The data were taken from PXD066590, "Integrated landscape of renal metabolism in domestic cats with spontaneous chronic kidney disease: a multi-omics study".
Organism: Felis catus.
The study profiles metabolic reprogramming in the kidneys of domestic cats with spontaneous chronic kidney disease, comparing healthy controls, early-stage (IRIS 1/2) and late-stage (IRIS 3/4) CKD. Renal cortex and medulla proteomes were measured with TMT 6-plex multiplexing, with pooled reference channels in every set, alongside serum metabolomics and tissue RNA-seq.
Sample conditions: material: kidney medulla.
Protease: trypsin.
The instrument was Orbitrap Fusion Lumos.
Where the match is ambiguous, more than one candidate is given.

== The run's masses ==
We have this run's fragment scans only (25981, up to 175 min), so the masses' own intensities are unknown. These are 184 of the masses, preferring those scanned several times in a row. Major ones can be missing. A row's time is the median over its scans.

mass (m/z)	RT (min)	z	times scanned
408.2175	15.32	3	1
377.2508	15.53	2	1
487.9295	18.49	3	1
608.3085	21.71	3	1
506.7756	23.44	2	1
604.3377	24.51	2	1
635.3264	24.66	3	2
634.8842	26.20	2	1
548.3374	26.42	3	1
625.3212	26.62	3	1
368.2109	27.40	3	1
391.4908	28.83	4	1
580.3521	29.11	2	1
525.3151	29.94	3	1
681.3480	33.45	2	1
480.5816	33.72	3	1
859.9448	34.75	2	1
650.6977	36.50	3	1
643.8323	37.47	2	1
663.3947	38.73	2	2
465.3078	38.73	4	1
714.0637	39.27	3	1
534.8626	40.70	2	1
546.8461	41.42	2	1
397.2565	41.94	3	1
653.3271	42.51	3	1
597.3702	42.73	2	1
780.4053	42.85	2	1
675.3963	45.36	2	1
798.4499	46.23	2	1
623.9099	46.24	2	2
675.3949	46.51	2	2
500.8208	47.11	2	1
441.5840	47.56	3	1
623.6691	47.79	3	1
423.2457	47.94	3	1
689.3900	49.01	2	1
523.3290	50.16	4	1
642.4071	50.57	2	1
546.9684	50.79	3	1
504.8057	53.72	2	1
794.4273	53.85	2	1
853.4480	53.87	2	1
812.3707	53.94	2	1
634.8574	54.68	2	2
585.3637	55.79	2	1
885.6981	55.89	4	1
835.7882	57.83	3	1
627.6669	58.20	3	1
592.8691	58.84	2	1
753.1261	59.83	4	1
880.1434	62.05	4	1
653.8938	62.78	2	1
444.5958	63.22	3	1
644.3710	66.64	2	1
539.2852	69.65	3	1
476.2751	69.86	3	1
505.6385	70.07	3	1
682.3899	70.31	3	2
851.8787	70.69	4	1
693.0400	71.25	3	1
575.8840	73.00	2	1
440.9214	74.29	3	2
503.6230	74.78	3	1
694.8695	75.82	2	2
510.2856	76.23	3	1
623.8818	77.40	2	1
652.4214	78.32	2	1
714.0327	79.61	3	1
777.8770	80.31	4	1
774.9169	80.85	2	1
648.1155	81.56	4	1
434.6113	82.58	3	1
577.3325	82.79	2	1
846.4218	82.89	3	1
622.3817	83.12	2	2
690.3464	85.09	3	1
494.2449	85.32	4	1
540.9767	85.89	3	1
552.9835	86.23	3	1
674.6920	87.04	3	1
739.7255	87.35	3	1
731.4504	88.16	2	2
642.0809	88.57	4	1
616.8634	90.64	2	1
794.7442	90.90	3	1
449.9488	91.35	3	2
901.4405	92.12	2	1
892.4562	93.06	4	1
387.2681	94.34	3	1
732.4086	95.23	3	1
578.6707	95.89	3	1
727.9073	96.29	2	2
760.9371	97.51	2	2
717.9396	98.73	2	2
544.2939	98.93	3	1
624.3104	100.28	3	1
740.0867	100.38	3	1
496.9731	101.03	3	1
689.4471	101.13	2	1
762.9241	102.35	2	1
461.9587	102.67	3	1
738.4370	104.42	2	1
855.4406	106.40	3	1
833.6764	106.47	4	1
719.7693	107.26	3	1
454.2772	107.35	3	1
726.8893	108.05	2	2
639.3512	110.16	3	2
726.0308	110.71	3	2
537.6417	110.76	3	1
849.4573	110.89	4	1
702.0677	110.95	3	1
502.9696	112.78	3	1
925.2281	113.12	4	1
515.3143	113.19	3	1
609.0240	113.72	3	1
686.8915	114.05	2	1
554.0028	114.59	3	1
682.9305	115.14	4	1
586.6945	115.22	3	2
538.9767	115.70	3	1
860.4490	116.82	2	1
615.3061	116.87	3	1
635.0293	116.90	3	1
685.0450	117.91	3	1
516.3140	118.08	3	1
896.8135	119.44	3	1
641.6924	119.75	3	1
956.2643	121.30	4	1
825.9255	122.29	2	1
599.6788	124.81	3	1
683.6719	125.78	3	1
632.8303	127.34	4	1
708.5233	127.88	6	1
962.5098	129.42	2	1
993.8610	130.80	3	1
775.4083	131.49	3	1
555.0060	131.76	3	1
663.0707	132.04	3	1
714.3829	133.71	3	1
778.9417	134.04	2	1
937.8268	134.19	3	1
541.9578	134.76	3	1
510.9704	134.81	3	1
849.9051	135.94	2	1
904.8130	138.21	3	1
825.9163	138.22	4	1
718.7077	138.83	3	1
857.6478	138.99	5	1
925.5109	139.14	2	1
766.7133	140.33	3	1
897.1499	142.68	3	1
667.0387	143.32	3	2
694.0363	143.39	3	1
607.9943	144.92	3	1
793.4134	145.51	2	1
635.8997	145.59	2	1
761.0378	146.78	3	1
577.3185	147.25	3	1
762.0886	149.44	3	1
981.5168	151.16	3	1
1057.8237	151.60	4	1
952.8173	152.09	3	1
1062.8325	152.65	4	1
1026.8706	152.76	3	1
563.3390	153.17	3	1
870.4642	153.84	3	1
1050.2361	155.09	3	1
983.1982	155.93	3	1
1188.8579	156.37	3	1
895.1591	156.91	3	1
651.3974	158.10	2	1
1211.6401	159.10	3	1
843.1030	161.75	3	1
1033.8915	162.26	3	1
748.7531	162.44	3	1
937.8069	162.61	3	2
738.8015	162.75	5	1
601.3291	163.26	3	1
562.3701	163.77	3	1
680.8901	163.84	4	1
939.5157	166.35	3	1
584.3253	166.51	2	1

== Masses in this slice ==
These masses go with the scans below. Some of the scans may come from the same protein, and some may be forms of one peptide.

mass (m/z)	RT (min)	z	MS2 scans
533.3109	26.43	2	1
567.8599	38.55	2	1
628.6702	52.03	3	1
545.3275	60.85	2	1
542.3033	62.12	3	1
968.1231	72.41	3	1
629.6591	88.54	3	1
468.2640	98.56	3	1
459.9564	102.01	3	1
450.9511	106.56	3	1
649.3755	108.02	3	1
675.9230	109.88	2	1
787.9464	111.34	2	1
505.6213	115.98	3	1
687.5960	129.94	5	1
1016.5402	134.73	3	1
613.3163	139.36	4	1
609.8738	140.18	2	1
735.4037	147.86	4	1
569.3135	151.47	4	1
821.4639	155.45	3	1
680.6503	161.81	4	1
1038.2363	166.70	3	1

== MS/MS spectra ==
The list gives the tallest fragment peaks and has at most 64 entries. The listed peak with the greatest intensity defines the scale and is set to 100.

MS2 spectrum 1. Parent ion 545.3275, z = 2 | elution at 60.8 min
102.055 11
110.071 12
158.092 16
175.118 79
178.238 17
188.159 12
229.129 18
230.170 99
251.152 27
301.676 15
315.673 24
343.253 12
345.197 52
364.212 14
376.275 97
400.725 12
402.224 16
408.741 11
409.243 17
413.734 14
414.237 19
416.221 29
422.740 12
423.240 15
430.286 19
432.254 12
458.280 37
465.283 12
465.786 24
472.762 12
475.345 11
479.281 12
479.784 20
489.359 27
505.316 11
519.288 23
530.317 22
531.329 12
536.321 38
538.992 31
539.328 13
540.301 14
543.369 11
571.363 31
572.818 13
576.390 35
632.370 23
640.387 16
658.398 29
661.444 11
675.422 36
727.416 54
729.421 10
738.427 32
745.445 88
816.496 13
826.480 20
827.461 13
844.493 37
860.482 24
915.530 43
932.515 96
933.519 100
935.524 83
Assignments:
  230.170 whole tag
  175.118 y1
  727.416 b5-H2O
  345.197 b1
  915.530 b7
  536.321 precursor-H2O++
  458.280 b2
  844.493 b6
  571.363 b3
  658.398 b4
  519.288 y5
  632.370 y6
  826.480 b6-H2O
  430.286 a2
  229.129 y2-NH3
  640.387 b4-H2O
  158.092 y1-NH3
  816.496 a6
  432.254 y4
  543.369 a3
Best match: (+229.16)-DLLSSVAR, high
From: Annexin (PPP3CB, A0ABI7ZKJ9)

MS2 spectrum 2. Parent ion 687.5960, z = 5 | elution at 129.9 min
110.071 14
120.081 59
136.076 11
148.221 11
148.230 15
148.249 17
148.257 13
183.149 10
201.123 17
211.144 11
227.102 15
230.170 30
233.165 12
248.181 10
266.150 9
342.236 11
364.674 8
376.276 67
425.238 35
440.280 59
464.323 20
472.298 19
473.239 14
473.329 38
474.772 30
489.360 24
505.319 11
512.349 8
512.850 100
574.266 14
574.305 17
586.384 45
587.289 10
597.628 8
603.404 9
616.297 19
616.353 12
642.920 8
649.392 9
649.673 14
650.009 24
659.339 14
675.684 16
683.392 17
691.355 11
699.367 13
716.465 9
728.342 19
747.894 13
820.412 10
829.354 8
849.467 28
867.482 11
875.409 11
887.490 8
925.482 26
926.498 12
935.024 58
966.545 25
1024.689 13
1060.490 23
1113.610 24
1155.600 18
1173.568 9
Assignments:
  512.850 y5++
  376.276 y1
  120.081 imm F
  586.384 y6++
  473.329 y2
  230.170 whole tag
  464.323 y4++
  1155.600 b9
  1024.689 y5
  747.894 b12++
  342.236 y5+++
  691.355 b11++
  716.465 y8++
  642.920 y7++
Best match: TGEGPK(+229.16)C(+57.02)PVPEIPGAPSVFIFPPK(+229.16)PK(+229.16), fairly high
From: IgG constant region (A0A291NHE9)

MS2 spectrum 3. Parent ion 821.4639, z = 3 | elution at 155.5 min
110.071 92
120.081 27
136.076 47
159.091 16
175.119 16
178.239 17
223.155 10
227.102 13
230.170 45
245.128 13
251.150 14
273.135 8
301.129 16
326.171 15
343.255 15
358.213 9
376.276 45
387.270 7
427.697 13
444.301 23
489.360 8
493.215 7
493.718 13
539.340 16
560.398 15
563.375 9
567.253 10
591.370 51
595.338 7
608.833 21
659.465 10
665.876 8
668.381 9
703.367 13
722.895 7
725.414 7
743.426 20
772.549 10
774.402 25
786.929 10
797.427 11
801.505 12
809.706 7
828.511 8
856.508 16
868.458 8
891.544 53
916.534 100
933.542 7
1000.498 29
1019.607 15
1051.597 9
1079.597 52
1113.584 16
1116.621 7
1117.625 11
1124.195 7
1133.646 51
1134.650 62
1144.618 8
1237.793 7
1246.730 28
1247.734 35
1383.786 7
Assignments:
  916.534 b6
  110.071 imm H
  1134.650 y9 isotope
  891.544 y7
  1079.597 b7
  1133.646 y9
  591.370 b3
  136.076 imm Y
  230.170 whole tag
  1247.734 y10 isotope
  1246.730 y10
  120.081 imm F
  444.301 b2
  608.833 b8++
  301.129 YH internal
  175.119 y1
  1019.607 y8
  326.171 PLD internal
  343.255 b1
  251.150 HL internal
  245.128 FP internal
  801.505 b5
  223.155 HL-CO internal
  1051.597 a7
  563.375 a3
  358.213 FPL internal
  273.135 YH-CO internal
  1116.621 y9-NH3
  387.270 y3
  1383.786 y11
Best match: (+229.16)-LTFPLDYHLNQPFIFVLR, high
From: Pigment epithelium-derived factor (SERPINF1, Q95121, Bos taurus), a common contaminant
Probable co-eluting peptide: (+229.16)-GQQSLLSQDQWESLFAGASLHLVALK(+229.16), charge 4, m/z 821.96; its peaks: y1 376.276, y2 489.360, y3 560.398, y4 659.465, b5 743.426, y5 772.549, b6 856.508

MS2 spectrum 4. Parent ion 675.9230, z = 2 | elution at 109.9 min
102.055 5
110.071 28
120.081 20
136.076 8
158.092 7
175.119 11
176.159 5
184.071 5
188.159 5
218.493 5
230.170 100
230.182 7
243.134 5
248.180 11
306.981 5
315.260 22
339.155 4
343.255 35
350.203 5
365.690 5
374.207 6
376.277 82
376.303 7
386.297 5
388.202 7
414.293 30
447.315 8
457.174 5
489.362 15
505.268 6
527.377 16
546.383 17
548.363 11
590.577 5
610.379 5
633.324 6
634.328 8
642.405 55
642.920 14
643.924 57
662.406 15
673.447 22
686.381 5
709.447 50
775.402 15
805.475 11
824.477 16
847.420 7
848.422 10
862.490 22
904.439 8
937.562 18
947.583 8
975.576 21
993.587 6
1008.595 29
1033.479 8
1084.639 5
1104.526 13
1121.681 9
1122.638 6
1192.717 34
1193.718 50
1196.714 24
Assignments:
  230.170 whole tag
  376.277 y1
  642.405 b4
  709.447 y4
  343.255 b1
  414.293 b2
  1008.595 y7
  862.490 b6
  315.260 a1
  975.576 b7
  937.562 y6
  546.383 y3
  527.377 b3
  824.477 y5
  489.362 y2
  805.475 b5
  136.076 imm Y
  947.583 a7
  386.297 a2
Best match: (+229.16)-LAIDYGIK(+229.16), low; alternatively (+229.16)-LALDYGIK(+229.16), low
Leucine and isoleucine cannot be told apart here.
From: small monomeric GTPase (RAB8A, A0ABI7YYP9)

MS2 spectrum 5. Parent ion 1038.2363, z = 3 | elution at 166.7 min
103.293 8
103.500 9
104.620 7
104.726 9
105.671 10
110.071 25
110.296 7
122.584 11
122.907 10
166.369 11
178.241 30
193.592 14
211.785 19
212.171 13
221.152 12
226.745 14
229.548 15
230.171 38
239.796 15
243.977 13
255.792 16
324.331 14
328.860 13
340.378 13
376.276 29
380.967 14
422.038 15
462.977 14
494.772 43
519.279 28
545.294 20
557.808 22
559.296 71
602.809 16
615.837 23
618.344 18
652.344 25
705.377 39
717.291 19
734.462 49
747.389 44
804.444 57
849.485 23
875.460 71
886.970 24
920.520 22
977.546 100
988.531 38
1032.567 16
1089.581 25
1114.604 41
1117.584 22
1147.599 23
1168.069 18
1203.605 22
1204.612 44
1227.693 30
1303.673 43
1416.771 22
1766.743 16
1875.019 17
Assignments:
  977.546 y8
  875.460 b6
  734.462 y5
  1204.612 b9
  747.389 b5
  1303.673 b10
  1114.604 y9
  988.531 b7
  230.171 whole tag
  1227.693 y10
  376.276 y1
  519.279 b3
  110.071 imm H
  1089.581 b8
  849.485 y6
  1416.771 b11
  557.808 y9++
  920.520 y7
  618.344 b4
  1032.567 precursor-NH3+++
Best match: (+229.16)-AMSVEQLTDVLINEILHGADGTSIK(+229.16), high
From: N-acetyltaurine hydrolase (PTER, A0ABI7YS32)

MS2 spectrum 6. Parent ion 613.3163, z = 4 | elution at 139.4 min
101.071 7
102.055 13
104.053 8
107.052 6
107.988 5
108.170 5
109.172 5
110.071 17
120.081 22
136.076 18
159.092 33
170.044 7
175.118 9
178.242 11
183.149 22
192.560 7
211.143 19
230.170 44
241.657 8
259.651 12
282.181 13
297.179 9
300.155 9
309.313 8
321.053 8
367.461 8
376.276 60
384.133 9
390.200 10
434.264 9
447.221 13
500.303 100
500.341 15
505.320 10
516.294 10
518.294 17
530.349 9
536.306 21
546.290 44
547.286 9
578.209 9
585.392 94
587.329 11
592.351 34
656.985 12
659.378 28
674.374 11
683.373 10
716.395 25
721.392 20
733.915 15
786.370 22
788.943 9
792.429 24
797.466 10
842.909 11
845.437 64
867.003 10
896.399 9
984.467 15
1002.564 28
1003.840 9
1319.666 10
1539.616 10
Assignments:
  845.437 b6
  376.276 y1
  230.170 whole tag
  546.290 b3
  592.351 y3
  159.092 imm W
  659.378 b4
  1002.564 y7
  716.395 b5
  792.429 y5
  721.392 y4
  518.294 a3
  282.181 PLA internal
  447.221 b2
  102.055 imm E
  505.320 y2
  390.200 b1
  300.155 IGE internal
Best match: (+229.16)-C(+57.02)GVIGEIGC(+57.02)SWPLAESEK(+229.16), high
From: N-acetyltaurine hydrolase (PTER, A0ABI7YS32)

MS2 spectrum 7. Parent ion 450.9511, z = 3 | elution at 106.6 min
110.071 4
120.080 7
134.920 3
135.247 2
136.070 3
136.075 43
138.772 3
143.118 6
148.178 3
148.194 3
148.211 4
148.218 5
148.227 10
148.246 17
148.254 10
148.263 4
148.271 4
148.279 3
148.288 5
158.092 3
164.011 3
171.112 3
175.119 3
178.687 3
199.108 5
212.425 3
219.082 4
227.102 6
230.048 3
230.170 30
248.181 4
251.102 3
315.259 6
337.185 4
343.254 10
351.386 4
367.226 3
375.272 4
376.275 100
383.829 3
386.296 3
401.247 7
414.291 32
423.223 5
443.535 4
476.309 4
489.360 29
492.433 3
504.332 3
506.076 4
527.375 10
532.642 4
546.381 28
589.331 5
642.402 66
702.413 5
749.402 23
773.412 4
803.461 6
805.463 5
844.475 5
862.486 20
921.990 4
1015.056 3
Assignments:
  376.275 y1
  642.402 b4
  136.075 imm Y
  414.291 b2
  230.170 whole tag
  489.360 y2
  546.381 y3
  862.486 b6
  343.254 b1
  527.375 b3
  143.118 GI-CO internal
  315.259 a1
  805.463 b5
  844.475 b6-H2O
  386.296 a2
  171.112 GI internal
Best match: (+229.16)-LAIDYGIK(+229.16), low; alternatively (+229.16)-LALDYGIK(+229.16), low
Leucine and isoleucine cannot be told apart here.
From: small monomeric GTPase (RAB8A, A0ABI7YYP9)

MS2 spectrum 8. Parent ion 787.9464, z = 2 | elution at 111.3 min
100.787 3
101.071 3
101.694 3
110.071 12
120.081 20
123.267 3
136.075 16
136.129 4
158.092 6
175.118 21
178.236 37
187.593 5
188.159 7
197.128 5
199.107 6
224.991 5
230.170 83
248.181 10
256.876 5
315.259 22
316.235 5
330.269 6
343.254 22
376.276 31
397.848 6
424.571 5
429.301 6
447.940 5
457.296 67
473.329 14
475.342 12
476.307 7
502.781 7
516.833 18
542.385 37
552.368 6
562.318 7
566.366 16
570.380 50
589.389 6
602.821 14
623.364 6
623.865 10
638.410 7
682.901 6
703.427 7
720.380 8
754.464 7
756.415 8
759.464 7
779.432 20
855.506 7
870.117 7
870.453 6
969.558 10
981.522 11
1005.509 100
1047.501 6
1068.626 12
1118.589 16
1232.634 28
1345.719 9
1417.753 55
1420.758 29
Assignments:
  1005.509 y9
  230.170 whole tag
  457.296 b2
  570.380 b3
  542.385 a3
  1232.634 y11
  343.254 b1
  315.259 a1
  175.118 y1
  120.081 imm F
  779.432 precursor-NH3++
  1118.589 y10
  1068.626 b8
  969.558 b7
  720.380 y6
  855.506 b6
  754.464 b5
  429.301 a2
  158.092 y1-NH3
  552.368 b3-H2O
Best match: (+229.16)-LNIPSTNVFANR, high
From: Phosphoserine phosphatase (PSPH, A0ABI7XMX9)

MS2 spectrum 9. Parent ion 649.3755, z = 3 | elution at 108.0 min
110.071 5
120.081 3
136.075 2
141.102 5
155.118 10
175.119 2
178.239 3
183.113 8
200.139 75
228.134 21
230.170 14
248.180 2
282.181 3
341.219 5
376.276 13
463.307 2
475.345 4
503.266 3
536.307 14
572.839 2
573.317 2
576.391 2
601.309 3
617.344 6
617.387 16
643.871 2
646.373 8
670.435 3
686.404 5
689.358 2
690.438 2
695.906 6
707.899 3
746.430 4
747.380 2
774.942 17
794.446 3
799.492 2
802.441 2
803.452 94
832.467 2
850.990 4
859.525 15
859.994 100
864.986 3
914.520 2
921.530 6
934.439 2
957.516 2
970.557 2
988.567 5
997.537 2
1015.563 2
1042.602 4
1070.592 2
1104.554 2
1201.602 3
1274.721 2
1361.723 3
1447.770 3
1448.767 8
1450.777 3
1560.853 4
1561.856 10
Assignments:
  859.994 y13++
  803.452 y12++
  200.139 a2
  228.134 b2
  774.942 y11++
  859.525 y5
  536.307 y2
  230.170 whole tag
  376.276 y1
  646.373 y8++
  695.906 y9++
  341.219 b3
  988.567 y6
  850.990 y13-H2O++
  746.430 y10++
  794.446 y12-H2O++
  120.081 imm F
  802.441 b8
  572.839 y7++
  970.557 y6-H2O
  1274.721 y8-NH3
Best match: NILGGTVFREPIIC(+57.02)K(+229.16), high
From: Isocitrate dehydrogenase [NADP] (IDH2, A0ABI7YM89)

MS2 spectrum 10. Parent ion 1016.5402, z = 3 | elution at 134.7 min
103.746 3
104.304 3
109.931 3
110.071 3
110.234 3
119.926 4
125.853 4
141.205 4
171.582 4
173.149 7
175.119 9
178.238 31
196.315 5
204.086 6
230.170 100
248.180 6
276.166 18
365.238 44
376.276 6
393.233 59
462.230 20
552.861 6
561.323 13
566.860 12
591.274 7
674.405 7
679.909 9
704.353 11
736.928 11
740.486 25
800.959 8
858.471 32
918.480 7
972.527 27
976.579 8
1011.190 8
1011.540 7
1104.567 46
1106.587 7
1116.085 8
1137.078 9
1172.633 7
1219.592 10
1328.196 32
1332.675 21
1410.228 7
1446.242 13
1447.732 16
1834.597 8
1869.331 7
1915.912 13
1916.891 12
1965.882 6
Assignments:
  230.170 whole tag
  393.233 b1
  1104.567 y9
  365.238 a1
  858.471 b11++
  1328.196 y21++
  972.527 b13++
  740.486 PALTK(+229.16) internal
  1332.675 y11
  462.230 y4
  276.166 y2
  1915.912 y16
  561.323 b3
  566.860 b6++
  736.928 b9++
  704.353 y6
  1219.592 y10
  1137.078 y17++
  175.119 y1
  679.909 b8++
  1116.085 b15++
  800.959 b10++
  591.274 y5
  918.480 y8
  674.405 b4
  1172.633 b16++
Best match: (+229.16)-YPALTK(+229.16)PENQDIDWTLLEGETR, high
From: Plastin-3 (PLS3, A0ABI7VY50)

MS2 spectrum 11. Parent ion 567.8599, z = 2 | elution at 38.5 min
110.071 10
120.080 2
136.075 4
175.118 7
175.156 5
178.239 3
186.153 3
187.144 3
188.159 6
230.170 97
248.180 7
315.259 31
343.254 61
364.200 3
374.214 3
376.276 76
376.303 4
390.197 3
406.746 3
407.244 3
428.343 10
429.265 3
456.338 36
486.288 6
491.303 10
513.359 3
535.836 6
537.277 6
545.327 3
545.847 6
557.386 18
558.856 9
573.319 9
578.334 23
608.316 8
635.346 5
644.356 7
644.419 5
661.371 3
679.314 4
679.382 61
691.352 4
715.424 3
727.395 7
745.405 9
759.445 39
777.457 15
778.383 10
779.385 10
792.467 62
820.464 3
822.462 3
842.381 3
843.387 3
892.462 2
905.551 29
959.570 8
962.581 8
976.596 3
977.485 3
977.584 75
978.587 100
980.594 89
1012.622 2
Assignments: nothing assigned
Best match: unidentified

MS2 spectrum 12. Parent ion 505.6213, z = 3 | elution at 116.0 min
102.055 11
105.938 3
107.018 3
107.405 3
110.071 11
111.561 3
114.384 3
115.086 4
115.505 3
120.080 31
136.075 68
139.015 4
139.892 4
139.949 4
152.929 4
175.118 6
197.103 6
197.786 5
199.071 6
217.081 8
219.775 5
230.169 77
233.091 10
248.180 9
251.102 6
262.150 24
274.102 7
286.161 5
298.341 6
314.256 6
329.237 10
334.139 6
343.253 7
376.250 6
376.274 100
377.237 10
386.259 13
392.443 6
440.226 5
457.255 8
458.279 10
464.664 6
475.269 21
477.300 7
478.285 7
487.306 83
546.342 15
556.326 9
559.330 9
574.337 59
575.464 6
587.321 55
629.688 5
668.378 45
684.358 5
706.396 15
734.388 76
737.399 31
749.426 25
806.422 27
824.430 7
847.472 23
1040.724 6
Assignments:
  376.274 y1
  487.306 y2-H2O
  230.169 whole tag
  734.388 b4
  136.075 imm Y
  587.321 b3
  668.378 y3
  120.080 imm F
  847.472 b5
  706.396 a4
  102.055 imm E
  458.279 b2
  329.237 b1
  559.330 a3
Best match: (+229.16)-VEEFLYEK(+229.16), high
From: BAR domain-containing protein (SH3GLB2, A0ABI8AJJ3)

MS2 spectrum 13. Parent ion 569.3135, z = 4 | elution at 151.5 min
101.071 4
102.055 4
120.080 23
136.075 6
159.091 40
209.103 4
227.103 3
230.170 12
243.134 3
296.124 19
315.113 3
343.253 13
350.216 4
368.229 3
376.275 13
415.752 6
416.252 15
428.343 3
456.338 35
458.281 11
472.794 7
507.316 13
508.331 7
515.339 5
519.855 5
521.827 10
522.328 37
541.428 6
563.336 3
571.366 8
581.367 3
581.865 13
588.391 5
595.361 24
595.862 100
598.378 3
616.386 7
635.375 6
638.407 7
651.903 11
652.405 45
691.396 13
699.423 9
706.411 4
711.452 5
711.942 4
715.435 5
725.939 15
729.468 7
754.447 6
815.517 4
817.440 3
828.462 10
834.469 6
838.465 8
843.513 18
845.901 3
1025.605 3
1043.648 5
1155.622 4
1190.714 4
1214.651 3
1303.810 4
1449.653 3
Assignments:
  159.091 imm W
  376.275 y1
  507.316 y2
  230.170 whole tag
  834.469 y5
  635.375 y3
  1155.622 b8
  102.055 imm E
  706.411 y4
  101.071 imm Q
  817.440 y5-NH3
Best match: (+229.16)-VDLQEINNWVQAQMK(+229.16), fairly high
From: Pigment epithelium-derived factor (SERPINF1, Q95121, Bos taurus), a common contaminant

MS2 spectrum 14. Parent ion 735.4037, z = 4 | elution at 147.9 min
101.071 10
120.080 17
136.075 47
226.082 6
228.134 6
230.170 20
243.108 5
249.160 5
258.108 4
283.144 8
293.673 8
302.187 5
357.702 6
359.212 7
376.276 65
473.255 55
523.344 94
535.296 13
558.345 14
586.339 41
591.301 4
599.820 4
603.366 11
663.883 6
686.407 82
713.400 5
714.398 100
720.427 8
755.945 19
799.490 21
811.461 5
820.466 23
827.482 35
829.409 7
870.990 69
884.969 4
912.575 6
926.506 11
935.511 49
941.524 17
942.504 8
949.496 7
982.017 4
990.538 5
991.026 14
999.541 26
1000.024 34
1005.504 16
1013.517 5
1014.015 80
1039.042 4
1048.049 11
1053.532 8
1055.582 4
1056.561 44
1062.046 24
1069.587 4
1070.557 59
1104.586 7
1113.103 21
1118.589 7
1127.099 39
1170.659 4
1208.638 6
Assignments:
  714.398 b4
  523.344 y2
  686.407 y3
  1014.015 b15++
  870.990 y12++
  376.276 y1
  1070.557 b16++
  473.255 b2
  935.511 y13++
  136.075 imm Y
  1056.561 y15++
  586.339 b3
  1127.099 b17++
  827.482 b5
  999.541 y14++
  1062.046 b16-NH3++
  820.466 y11++
  1113.103 y16++
  799.490 y4
  230.170 whole tag
  755.945 y10++
  941.524 b6
  120.080 imm F
  1005.504 b15-NH3++
  991.026 y14-NH3++
  558.345 a3
  926.506 y13-H2O++
  1048.049 y15-NH3++
  101.071 imm Q
  720.427 y9++
  1104.586 y16-NH3++
  359.212 b1
  1118.589 b17-NH3++
  949.496 b14++
  1208.638 b18++
  228.134 NL internal
  663.883 y8++
  912.575 y5
  243.108 NQ internal
  990.538 y14-H2O++
  811.461 y11-H2O++
  1170.659 y7
  1069.587 b7
  884.969 b13++
  258.108 QE internal
Best match: (+229.16)-ENLQLNQETEAIREELLYFK(+229.16), high
From: N-acetyltaurine hydrolase (PTER, A0ABI7YS32)

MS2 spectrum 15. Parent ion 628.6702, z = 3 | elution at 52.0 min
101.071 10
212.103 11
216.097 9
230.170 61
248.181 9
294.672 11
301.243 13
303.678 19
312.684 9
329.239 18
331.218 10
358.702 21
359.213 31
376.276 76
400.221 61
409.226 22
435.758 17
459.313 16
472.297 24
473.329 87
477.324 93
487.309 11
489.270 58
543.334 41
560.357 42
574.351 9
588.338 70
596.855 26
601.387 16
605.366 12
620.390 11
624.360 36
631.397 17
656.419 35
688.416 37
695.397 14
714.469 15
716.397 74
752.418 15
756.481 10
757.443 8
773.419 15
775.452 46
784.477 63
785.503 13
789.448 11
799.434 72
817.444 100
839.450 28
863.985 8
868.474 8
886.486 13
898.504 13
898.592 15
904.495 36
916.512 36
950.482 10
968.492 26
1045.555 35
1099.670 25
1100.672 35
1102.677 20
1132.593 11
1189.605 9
Assignments:
  817.444 b5
  477.324 y2
  376.276 y1
  716.397 b4
  799.434 b5-H2O
  588.338 b3
  230.170 whole tag
  489.270 b2
  775.452 y6-CH4SO
  560.357 y3-CH4SO
  688.416 y5-CH4SO
  916.512 b6
  904.495 y7-CH4SO
  624.360 y3
  1045.555 b7
  839.450 y6
  968.492 y7
  303.678 y3-H2O++
  329.239 b1
  631.397 y4-CH4SO
  459.313 y2-H2O
  752.418 y5
  695.397 y4
  301.243 a1
  898.504 b6-H2O
  1132.593 b8
  789.448 a5
  101.071 imm Q
  950.482 y7-H2O
  1189.605 b9
  312.684 y3++
  216.097 SGA internal
Best match: (+229.16)-VC(+57.02)VQTVESGAM(+15.99)TK(+229.16), high
From: Isocitrate dehydrogenase [NADP] (IDH2, A0ABI7YM89)

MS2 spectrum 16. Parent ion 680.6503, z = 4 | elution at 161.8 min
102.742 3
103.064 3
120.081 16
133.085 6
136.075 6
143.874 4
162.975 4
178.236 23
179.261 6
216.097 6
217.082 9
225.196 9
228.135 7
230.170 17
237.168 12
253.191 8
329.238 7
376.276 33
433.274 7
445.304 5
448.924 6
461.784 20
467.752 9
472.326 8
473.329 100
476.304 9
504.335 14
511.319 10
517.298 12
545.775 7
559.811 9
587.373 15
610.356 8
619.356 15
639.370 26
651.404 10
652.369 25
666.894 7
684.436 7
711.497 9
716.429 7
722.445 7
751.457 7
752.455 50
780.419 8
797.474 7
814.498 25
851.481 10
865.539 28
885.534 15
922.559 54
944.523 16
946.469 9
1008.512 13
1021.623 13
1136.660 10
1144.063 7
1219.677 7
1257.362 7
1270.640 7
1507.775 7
Assignments:
  473.329 y2
  922.559 b6
  752.455 b4
  376.276 y1
  865.539 b5
  639.370 b3
  814.498 y6
  230.170 whole tag
  120.081 imm F
  587.373 y3
  885.534 y7
  1021.623 b7
  237.168 y2++
  1136.660 b8
  217.082 DT internal
  476.304 b2
  228.135 LN internal
  329.238 b1
  797.474 y6-NH3
  136.075 imm Y
  216.097 TN internal
Best match: (+229.16)-VFYLLGVDTLVVTNAAGGLNPK(+229.16), high
From: Purine nucleoside phosphorylase (PNP, A0ABI7XWD4)

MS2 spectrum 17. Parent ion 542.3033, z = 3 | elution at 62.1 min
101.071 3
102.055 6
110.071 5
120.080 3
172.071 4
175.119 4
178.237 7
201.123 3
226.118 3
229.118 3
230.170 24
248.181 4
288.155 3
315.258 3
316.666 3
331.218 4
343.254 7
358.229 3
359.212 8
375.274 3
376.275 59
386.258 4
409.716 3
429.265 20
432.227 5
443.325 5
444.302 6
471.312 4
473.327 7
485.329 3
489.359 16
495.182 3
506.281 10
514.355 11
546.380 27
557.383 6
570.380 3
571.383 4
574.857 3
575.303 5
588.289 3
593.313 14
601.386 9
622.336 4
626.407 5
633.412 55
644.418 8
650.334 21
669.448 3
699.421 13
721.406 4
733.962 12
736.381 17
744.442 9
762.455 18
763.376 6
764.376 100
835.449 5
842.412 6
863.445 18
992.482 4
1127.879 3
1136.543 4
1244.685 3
Assignments:
  764.376 b5
  376.275 y1
  633.412 y4
  546.380 y3
  230.170 whole tag
  650.334 b4
  762.455 y5
  863.445 b6
  736.381 a5
  489.359 y2
  593.313 b3
  506.281 b2
  744.442 y5-H2O
  359.212 b1
  102.055 imm E
  575.303 b3-H2O
  835.449 a6
  992.482 b7
  172.071 GN internal
  1136.543 b9
  622.336 a4
  331.218 a1
  120.080 imm F
  201.123 VE-CO internal
  229.118 VE internal
Best match: (+229.16)-EFSGNVESGLK(+229.16), high
From: Annexin (PPP3CB, A0ABI7ZKJ9)

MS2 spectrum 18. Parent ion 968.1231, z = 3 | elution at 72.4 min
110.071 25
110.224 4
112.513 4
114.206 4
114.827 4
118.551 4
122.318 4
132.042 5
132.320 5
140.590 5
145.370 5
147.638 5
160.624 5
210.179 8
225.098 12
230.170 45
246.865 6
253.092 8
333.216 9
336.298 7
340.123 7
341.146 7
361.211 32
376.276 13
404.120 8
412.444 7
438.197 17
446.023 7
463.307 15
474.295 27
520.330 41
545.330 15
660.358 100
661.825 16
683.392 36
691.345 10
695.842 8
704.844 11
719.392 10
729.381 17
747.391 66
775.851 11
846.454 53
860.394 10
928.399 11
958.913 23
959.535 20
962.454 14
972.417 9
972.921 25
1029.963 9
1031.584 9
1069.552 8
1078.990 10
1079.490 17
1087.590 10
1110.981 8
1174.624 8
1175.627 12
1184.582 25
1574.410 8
Assignments:
  660.358 b4
  747.391 b5
  846.454 y5
  230.170 whole tag
  520.330 y3
  683.392 y4
  361.211 b1
  474.295 b2
  972.921 y15-NH3++
  1184.582 b9
  110.071 imm H
  959.535 y6
  729.381 b5-H2O
  438.197 PPQD internal
  545.330 b3
  463.307 y2
  962.454 precursor-NH3+++
  376.276 y1
  225.098 HS internal
  1175.627 y9 isotope
  704.844 b11++
  775.851 b12-H2O++
  1087.590 y8
  719.392 a5
  1029.963 y16++
  972.417 b16++
  333.216 a1
  1069.552 b8
  1174.624 y9
  253.092 DH internal
  695.842 b11-H2O++
  341.146 PQD internal
  340.123 DHS internal
Best match: (+229.16)-MLADSPPQDHSC(+57.02)C(+57.02)SGALYYGSK(+229.16), high
From: Inter-alpha-trypsin inhibitor heavy chain 2 (ITIH2, A0ABI7Y5K4)

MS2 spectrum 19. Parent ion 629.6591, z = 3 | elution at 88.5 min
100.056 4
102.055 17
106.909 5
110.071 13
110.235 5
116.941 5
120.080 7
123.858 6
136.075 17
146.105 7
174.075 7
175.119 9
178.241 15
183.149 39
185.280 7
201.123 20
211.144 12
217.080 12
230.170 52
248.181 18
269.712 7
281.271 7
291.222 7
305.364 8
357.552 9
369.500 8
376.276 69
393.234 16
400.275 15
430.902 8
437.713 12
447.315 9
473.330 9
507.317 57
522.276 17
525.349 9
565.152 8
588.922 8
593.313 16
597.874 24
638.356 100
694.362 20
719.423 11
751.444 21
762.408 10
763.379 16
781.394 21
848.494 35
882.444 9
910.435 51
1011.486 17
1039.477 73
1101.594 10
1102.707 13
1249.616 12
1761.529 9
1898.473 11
Assignments:
  638.356 y3
  1039.477 b7
  376.276 y1
  507.317 y2
  230.170 whole tag
  910.435 b6
  183.149 PI-CO internal
  848.494 y5
  781.394 b5
  751.444 y4
  694.362 b4
  1011.486 a7
  102.055 imm E
  522.276 b2
  136.075 imm Y
  763.379 b5-H2O
  593.313 b3
  393.234 b1
  1249.616 b9
  211.144 PI internal
  217.080 SE internal
  882.444 a6
Best match: (+229.16)-YEATSEEPIMMK(+229.16), high
From: N-acetyltaurine hydrolase (PTER, A0ABI7YS32)

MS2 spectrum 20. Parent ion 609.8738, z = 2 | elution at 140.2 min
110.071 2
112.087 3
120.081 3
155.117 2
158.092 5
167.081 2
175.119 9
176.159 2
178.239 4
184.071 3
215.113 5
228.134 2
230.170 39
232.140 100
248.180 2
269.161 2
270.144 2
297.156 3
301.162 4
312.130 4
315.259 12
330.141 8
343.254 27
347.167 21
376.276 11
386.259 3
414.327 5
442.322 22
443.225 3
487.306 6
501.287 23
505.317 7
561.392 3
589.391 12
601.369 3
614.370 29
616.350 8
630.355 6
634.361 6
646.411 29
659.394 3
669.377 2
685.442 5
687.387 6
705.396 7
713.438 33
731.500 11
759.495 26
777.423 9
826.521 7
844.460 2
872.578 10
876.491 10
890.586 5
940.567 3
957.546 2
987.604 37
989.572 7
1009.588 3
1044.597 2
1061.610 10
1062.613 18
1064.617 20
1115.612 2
Assignments:
  232.140 y2
  230.170 whole tag
  987.604 b7
  646.411 b4
  343.254 b1
  759.495 b5
  442.322 b2
  347.167 y3
  315.259 a1
  589.391 b3
  731.500 a5
  872.578 b6
  876.491 y8
  175.119 y1
  777.423 y7
  330.141 y3-NH3
  630.355 y6
  158.092 y1-NH3
  414.327 a2
  215.113 y2-NH3
  120.081 imm F
  561.392 a3
  443.225 y4-NH3
  112.087 imm R-NH3
Best match: (+229.16)-LVFGILN(+0.98)GR, high
From: Purine nucleoside phosphorylase (PNP, A0ABI7XWD4)

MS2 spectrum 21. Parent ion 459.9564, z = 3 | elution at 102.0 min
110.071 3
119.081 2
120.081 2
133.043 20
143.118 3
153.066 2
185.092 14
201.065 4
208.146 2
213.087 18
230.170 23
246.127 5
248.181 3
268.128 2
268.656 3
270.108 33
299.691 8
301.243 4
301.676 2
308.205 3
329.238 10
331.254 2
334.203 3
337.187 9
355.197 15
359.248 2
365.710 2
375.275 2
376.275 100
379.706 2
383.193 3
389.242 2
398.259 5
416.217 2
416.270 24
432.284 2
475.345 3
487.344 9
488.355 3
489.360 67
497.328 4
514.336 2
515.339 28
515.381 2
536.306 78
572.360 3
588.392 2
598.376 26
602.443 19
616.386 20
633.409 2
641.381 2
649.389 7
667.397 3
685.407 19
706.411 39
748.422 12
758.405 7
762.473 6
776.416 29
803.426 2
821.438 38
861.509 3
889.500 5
Assignments:
  376.275 y1
  489.360 y2
  776.416 b5
  515.339 b3
  598.376 b4-H2O
  416.270 b2
  230.170 whole tag
  616.386 b4
  133.043 imm C(cam)
  602.443 y3
  748.422 a5
  329.238 b1
  487.344 a3
  758.405 b5-H2O
  762.473 y4
  398.259 b2-H2O
  889.500 b6
  301.243 a1
  497.328 b3-H2O
  861.509 a6
  588.392 a4
  359.248 y1-NH3
Best match: (+229.16)-VSVTC(+57.02)LIK(+229.16), high
From: IgG constant region (A0A291NHE9)

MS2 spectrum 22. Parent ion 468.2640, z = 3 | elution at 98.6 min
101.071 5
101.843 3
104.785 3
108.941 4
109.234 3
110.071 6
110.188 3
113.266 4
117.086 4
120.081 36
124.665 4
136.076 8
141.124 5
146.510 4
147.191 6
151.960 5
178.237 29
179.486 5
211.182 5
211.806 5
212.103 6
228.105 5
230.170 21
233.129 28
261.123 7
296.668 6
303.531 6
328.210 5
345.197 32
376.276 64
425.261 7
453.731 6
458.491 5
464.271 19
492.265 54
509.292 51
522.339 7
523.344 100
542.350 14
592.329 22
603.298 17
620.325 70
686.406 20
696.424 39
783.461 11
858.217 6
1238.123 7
Assignments:
  523.344 y2
  620.325 b3
  376.276 y1
  492.265 b2
  120.081 imm F
  345.197 b1
  233.129 PY-CO internal
  592.329 a3
  230.170 whole tag
  686.406 y3
  464.271 a2
  603.298 b3-NH3
  783.461 y4
  136.076 imm Y
  261.123 PY internal
  101.071 imm Q
Best match: (+229.16)-DFQPYFK(+229.16), high
From: Peroxiredoxin-like 2A (PRXL2A, A0ABI7Z931)

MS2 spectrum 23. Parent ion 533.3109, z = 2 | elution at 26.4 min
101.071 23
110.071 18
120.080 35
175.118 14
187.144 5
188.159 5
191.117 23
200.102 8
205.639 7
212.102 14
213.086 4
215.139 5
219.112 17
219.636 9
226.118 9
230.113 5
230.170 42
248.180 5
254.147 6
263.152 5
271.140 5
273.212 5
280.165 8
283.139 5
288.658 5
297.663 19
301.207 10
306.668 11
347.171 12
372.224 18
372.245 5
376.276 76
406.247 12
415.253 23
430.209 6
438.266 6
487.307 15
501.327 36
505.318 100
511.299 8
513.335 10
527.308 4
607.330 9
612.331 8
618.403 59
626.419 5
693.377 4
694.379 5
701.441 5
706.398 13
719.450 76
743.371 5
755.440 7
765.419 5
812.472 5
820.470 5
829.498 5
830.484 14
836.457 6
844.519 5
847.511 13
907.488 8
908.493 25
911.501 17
Assignments:
  505.318 y2
  376.276 y1
  719.450 y4
  618.403 y3
  230.170 whole tag
  120.080 imm F
  415.253 y5-H2O++
  101.071 imm Q
  191.117 a2
  219.112 b2
  487.307 y2-H2O
  830.484 y5-NH3
  212.102 QT-H2O internal
  847.511 y5
  347.171 b3
  200.102 AQ internal
  430.209 b4-H2O
  187.144 TL-CO internal
  701.441 y4-H2O
  829.498 y5-H2O
  215.139 TL internal
  230.113 QT internal
Best match: FAQTLEK(+229.16), high
From: Isocitrate dehydrogenase [NADP] (IDH2, A0ABI7YM89)

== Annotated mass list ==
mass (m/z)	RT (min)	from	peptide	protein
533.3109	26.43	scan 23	FAQTLEK(+229.16)	IDH2
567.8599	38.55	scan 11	not assigned	-
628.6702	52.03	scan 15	(+229.16)-VC(+57.02)VQTVESGAM(+15.99)TK(+229.16)	IDH2
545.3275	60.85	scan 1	(+229.16)-DLLSSVAR	PPP3CB
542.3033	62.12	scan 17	(+229.16)-EFSGNVESGLK(+229.16)	PPP3CB
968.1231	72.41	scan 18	(+229.16)-MLADSPPQDHSC(+57.02)C(+57.02)SGALYYGSK(+229.16)	ITIH2
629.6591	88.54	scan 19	(+229.16)-YEATSEEPIMMK(+229.16)	PTER
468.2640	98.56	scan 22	(+229.16)-DFQPYFK(+229.16)	PRXL2A
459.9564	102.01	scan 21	(+229.16)-VSVTC(+57.02)LIK(+229.16)	IgG constant region (A0A291NHE9)
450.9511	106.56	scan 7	(+229.16)-LAIDYGIK(+229.16) (I or L uncertain)	RAB8A
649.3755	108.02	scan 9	NILGGTVFREPIIC(+57.02)K(+229.16)	IDH2
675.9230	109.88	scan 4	(+229.16)-LAIDYGIK(+229.16) (I or L uncertain)	RAB8A
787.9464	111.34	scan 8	(+229.16)-LNIPSTNVFANR	PSPH
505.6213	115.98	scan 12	(+229.16)-VEEFLYEK(+229.16)	SH3GLB2
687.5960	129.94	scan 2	TGEGPK(+229.16)C(+57.02)PVPEIPGAPSVFIFPPK(+229.16)PK(+229.16)	IgG constant region (A0A291NHE9)
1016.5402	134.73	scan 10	(+229.16)-YPALTK(+229.16)PENQDIDWTLLEGETR	PLS3
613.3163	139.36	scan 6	(+229.16)-C(+57.02)GVIGEIGC(+57.02)SWPLAESEK(+229.16)	PTER
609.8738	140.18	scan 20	(+229.16)-LVFGILN(+0.98)GR	PNP
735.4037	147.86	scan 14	(+229.16)-ENLQLNQETEAIREELLYFK(+229.16)	PTER
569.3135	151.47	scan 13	(+229.16)-VDLQEINNWVQAQMK(+229.16)	SERPINF1 of Bos taurus, a contaminant
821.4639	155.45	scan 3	(+229.16)-LTFPLDYHLNQPFIFVLR	SERPINF1 of Bos taurus, a contaminant
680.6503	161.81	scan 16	(+229.16)-VFYLLGVDTLVVTNAAGGLNPK(+229.16)	PNP
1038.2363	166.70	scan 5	(+229.16)-AMSVEQLTDVLINEILHGADGTSIK(+229.16)	PTER

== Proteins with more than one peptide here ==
- Scans 1 and 17: 2 peptides of Annexin (PPP3CB, A0ABI7ZKJ9). These scans cover residues 423-441 of its 521 residues.
- Scans 2 and 21: 2 peptides of IgG constant region (A0A291NHE9). These scans cover residues 98-123 and 238-245 of its 324 residues.
- Scans 3 and 13: 2 peptides of Pigment epithelium-derived factor (SERPINF1, Q95121, Bos taurus), a common contaminant. These scans cover residues 173-187 and 380-397 of its 416 residues.
- Scans 5, 6, 14 and 19: 4 peptides of N-acetyltaurine hydrolase (PTER, A0ABI7YS32). These scans cover residues 59-70, 84-103 and 154-196 of its 364 residues.
- Scans 9, 15 and 23: 3 peptides of Isocitrate dehydrogenase [NADP] (IDH2, A0ABI7YM89). These scans cover residues 141-155 and 394-413 of its 452 residues.
- Scans 16 and 20: 2 peptides of Purine nucleoside phosphorylase (PNP, A0ABI7XWD4). These scans cover residues 82-90 and 116-137 of its 303 residues.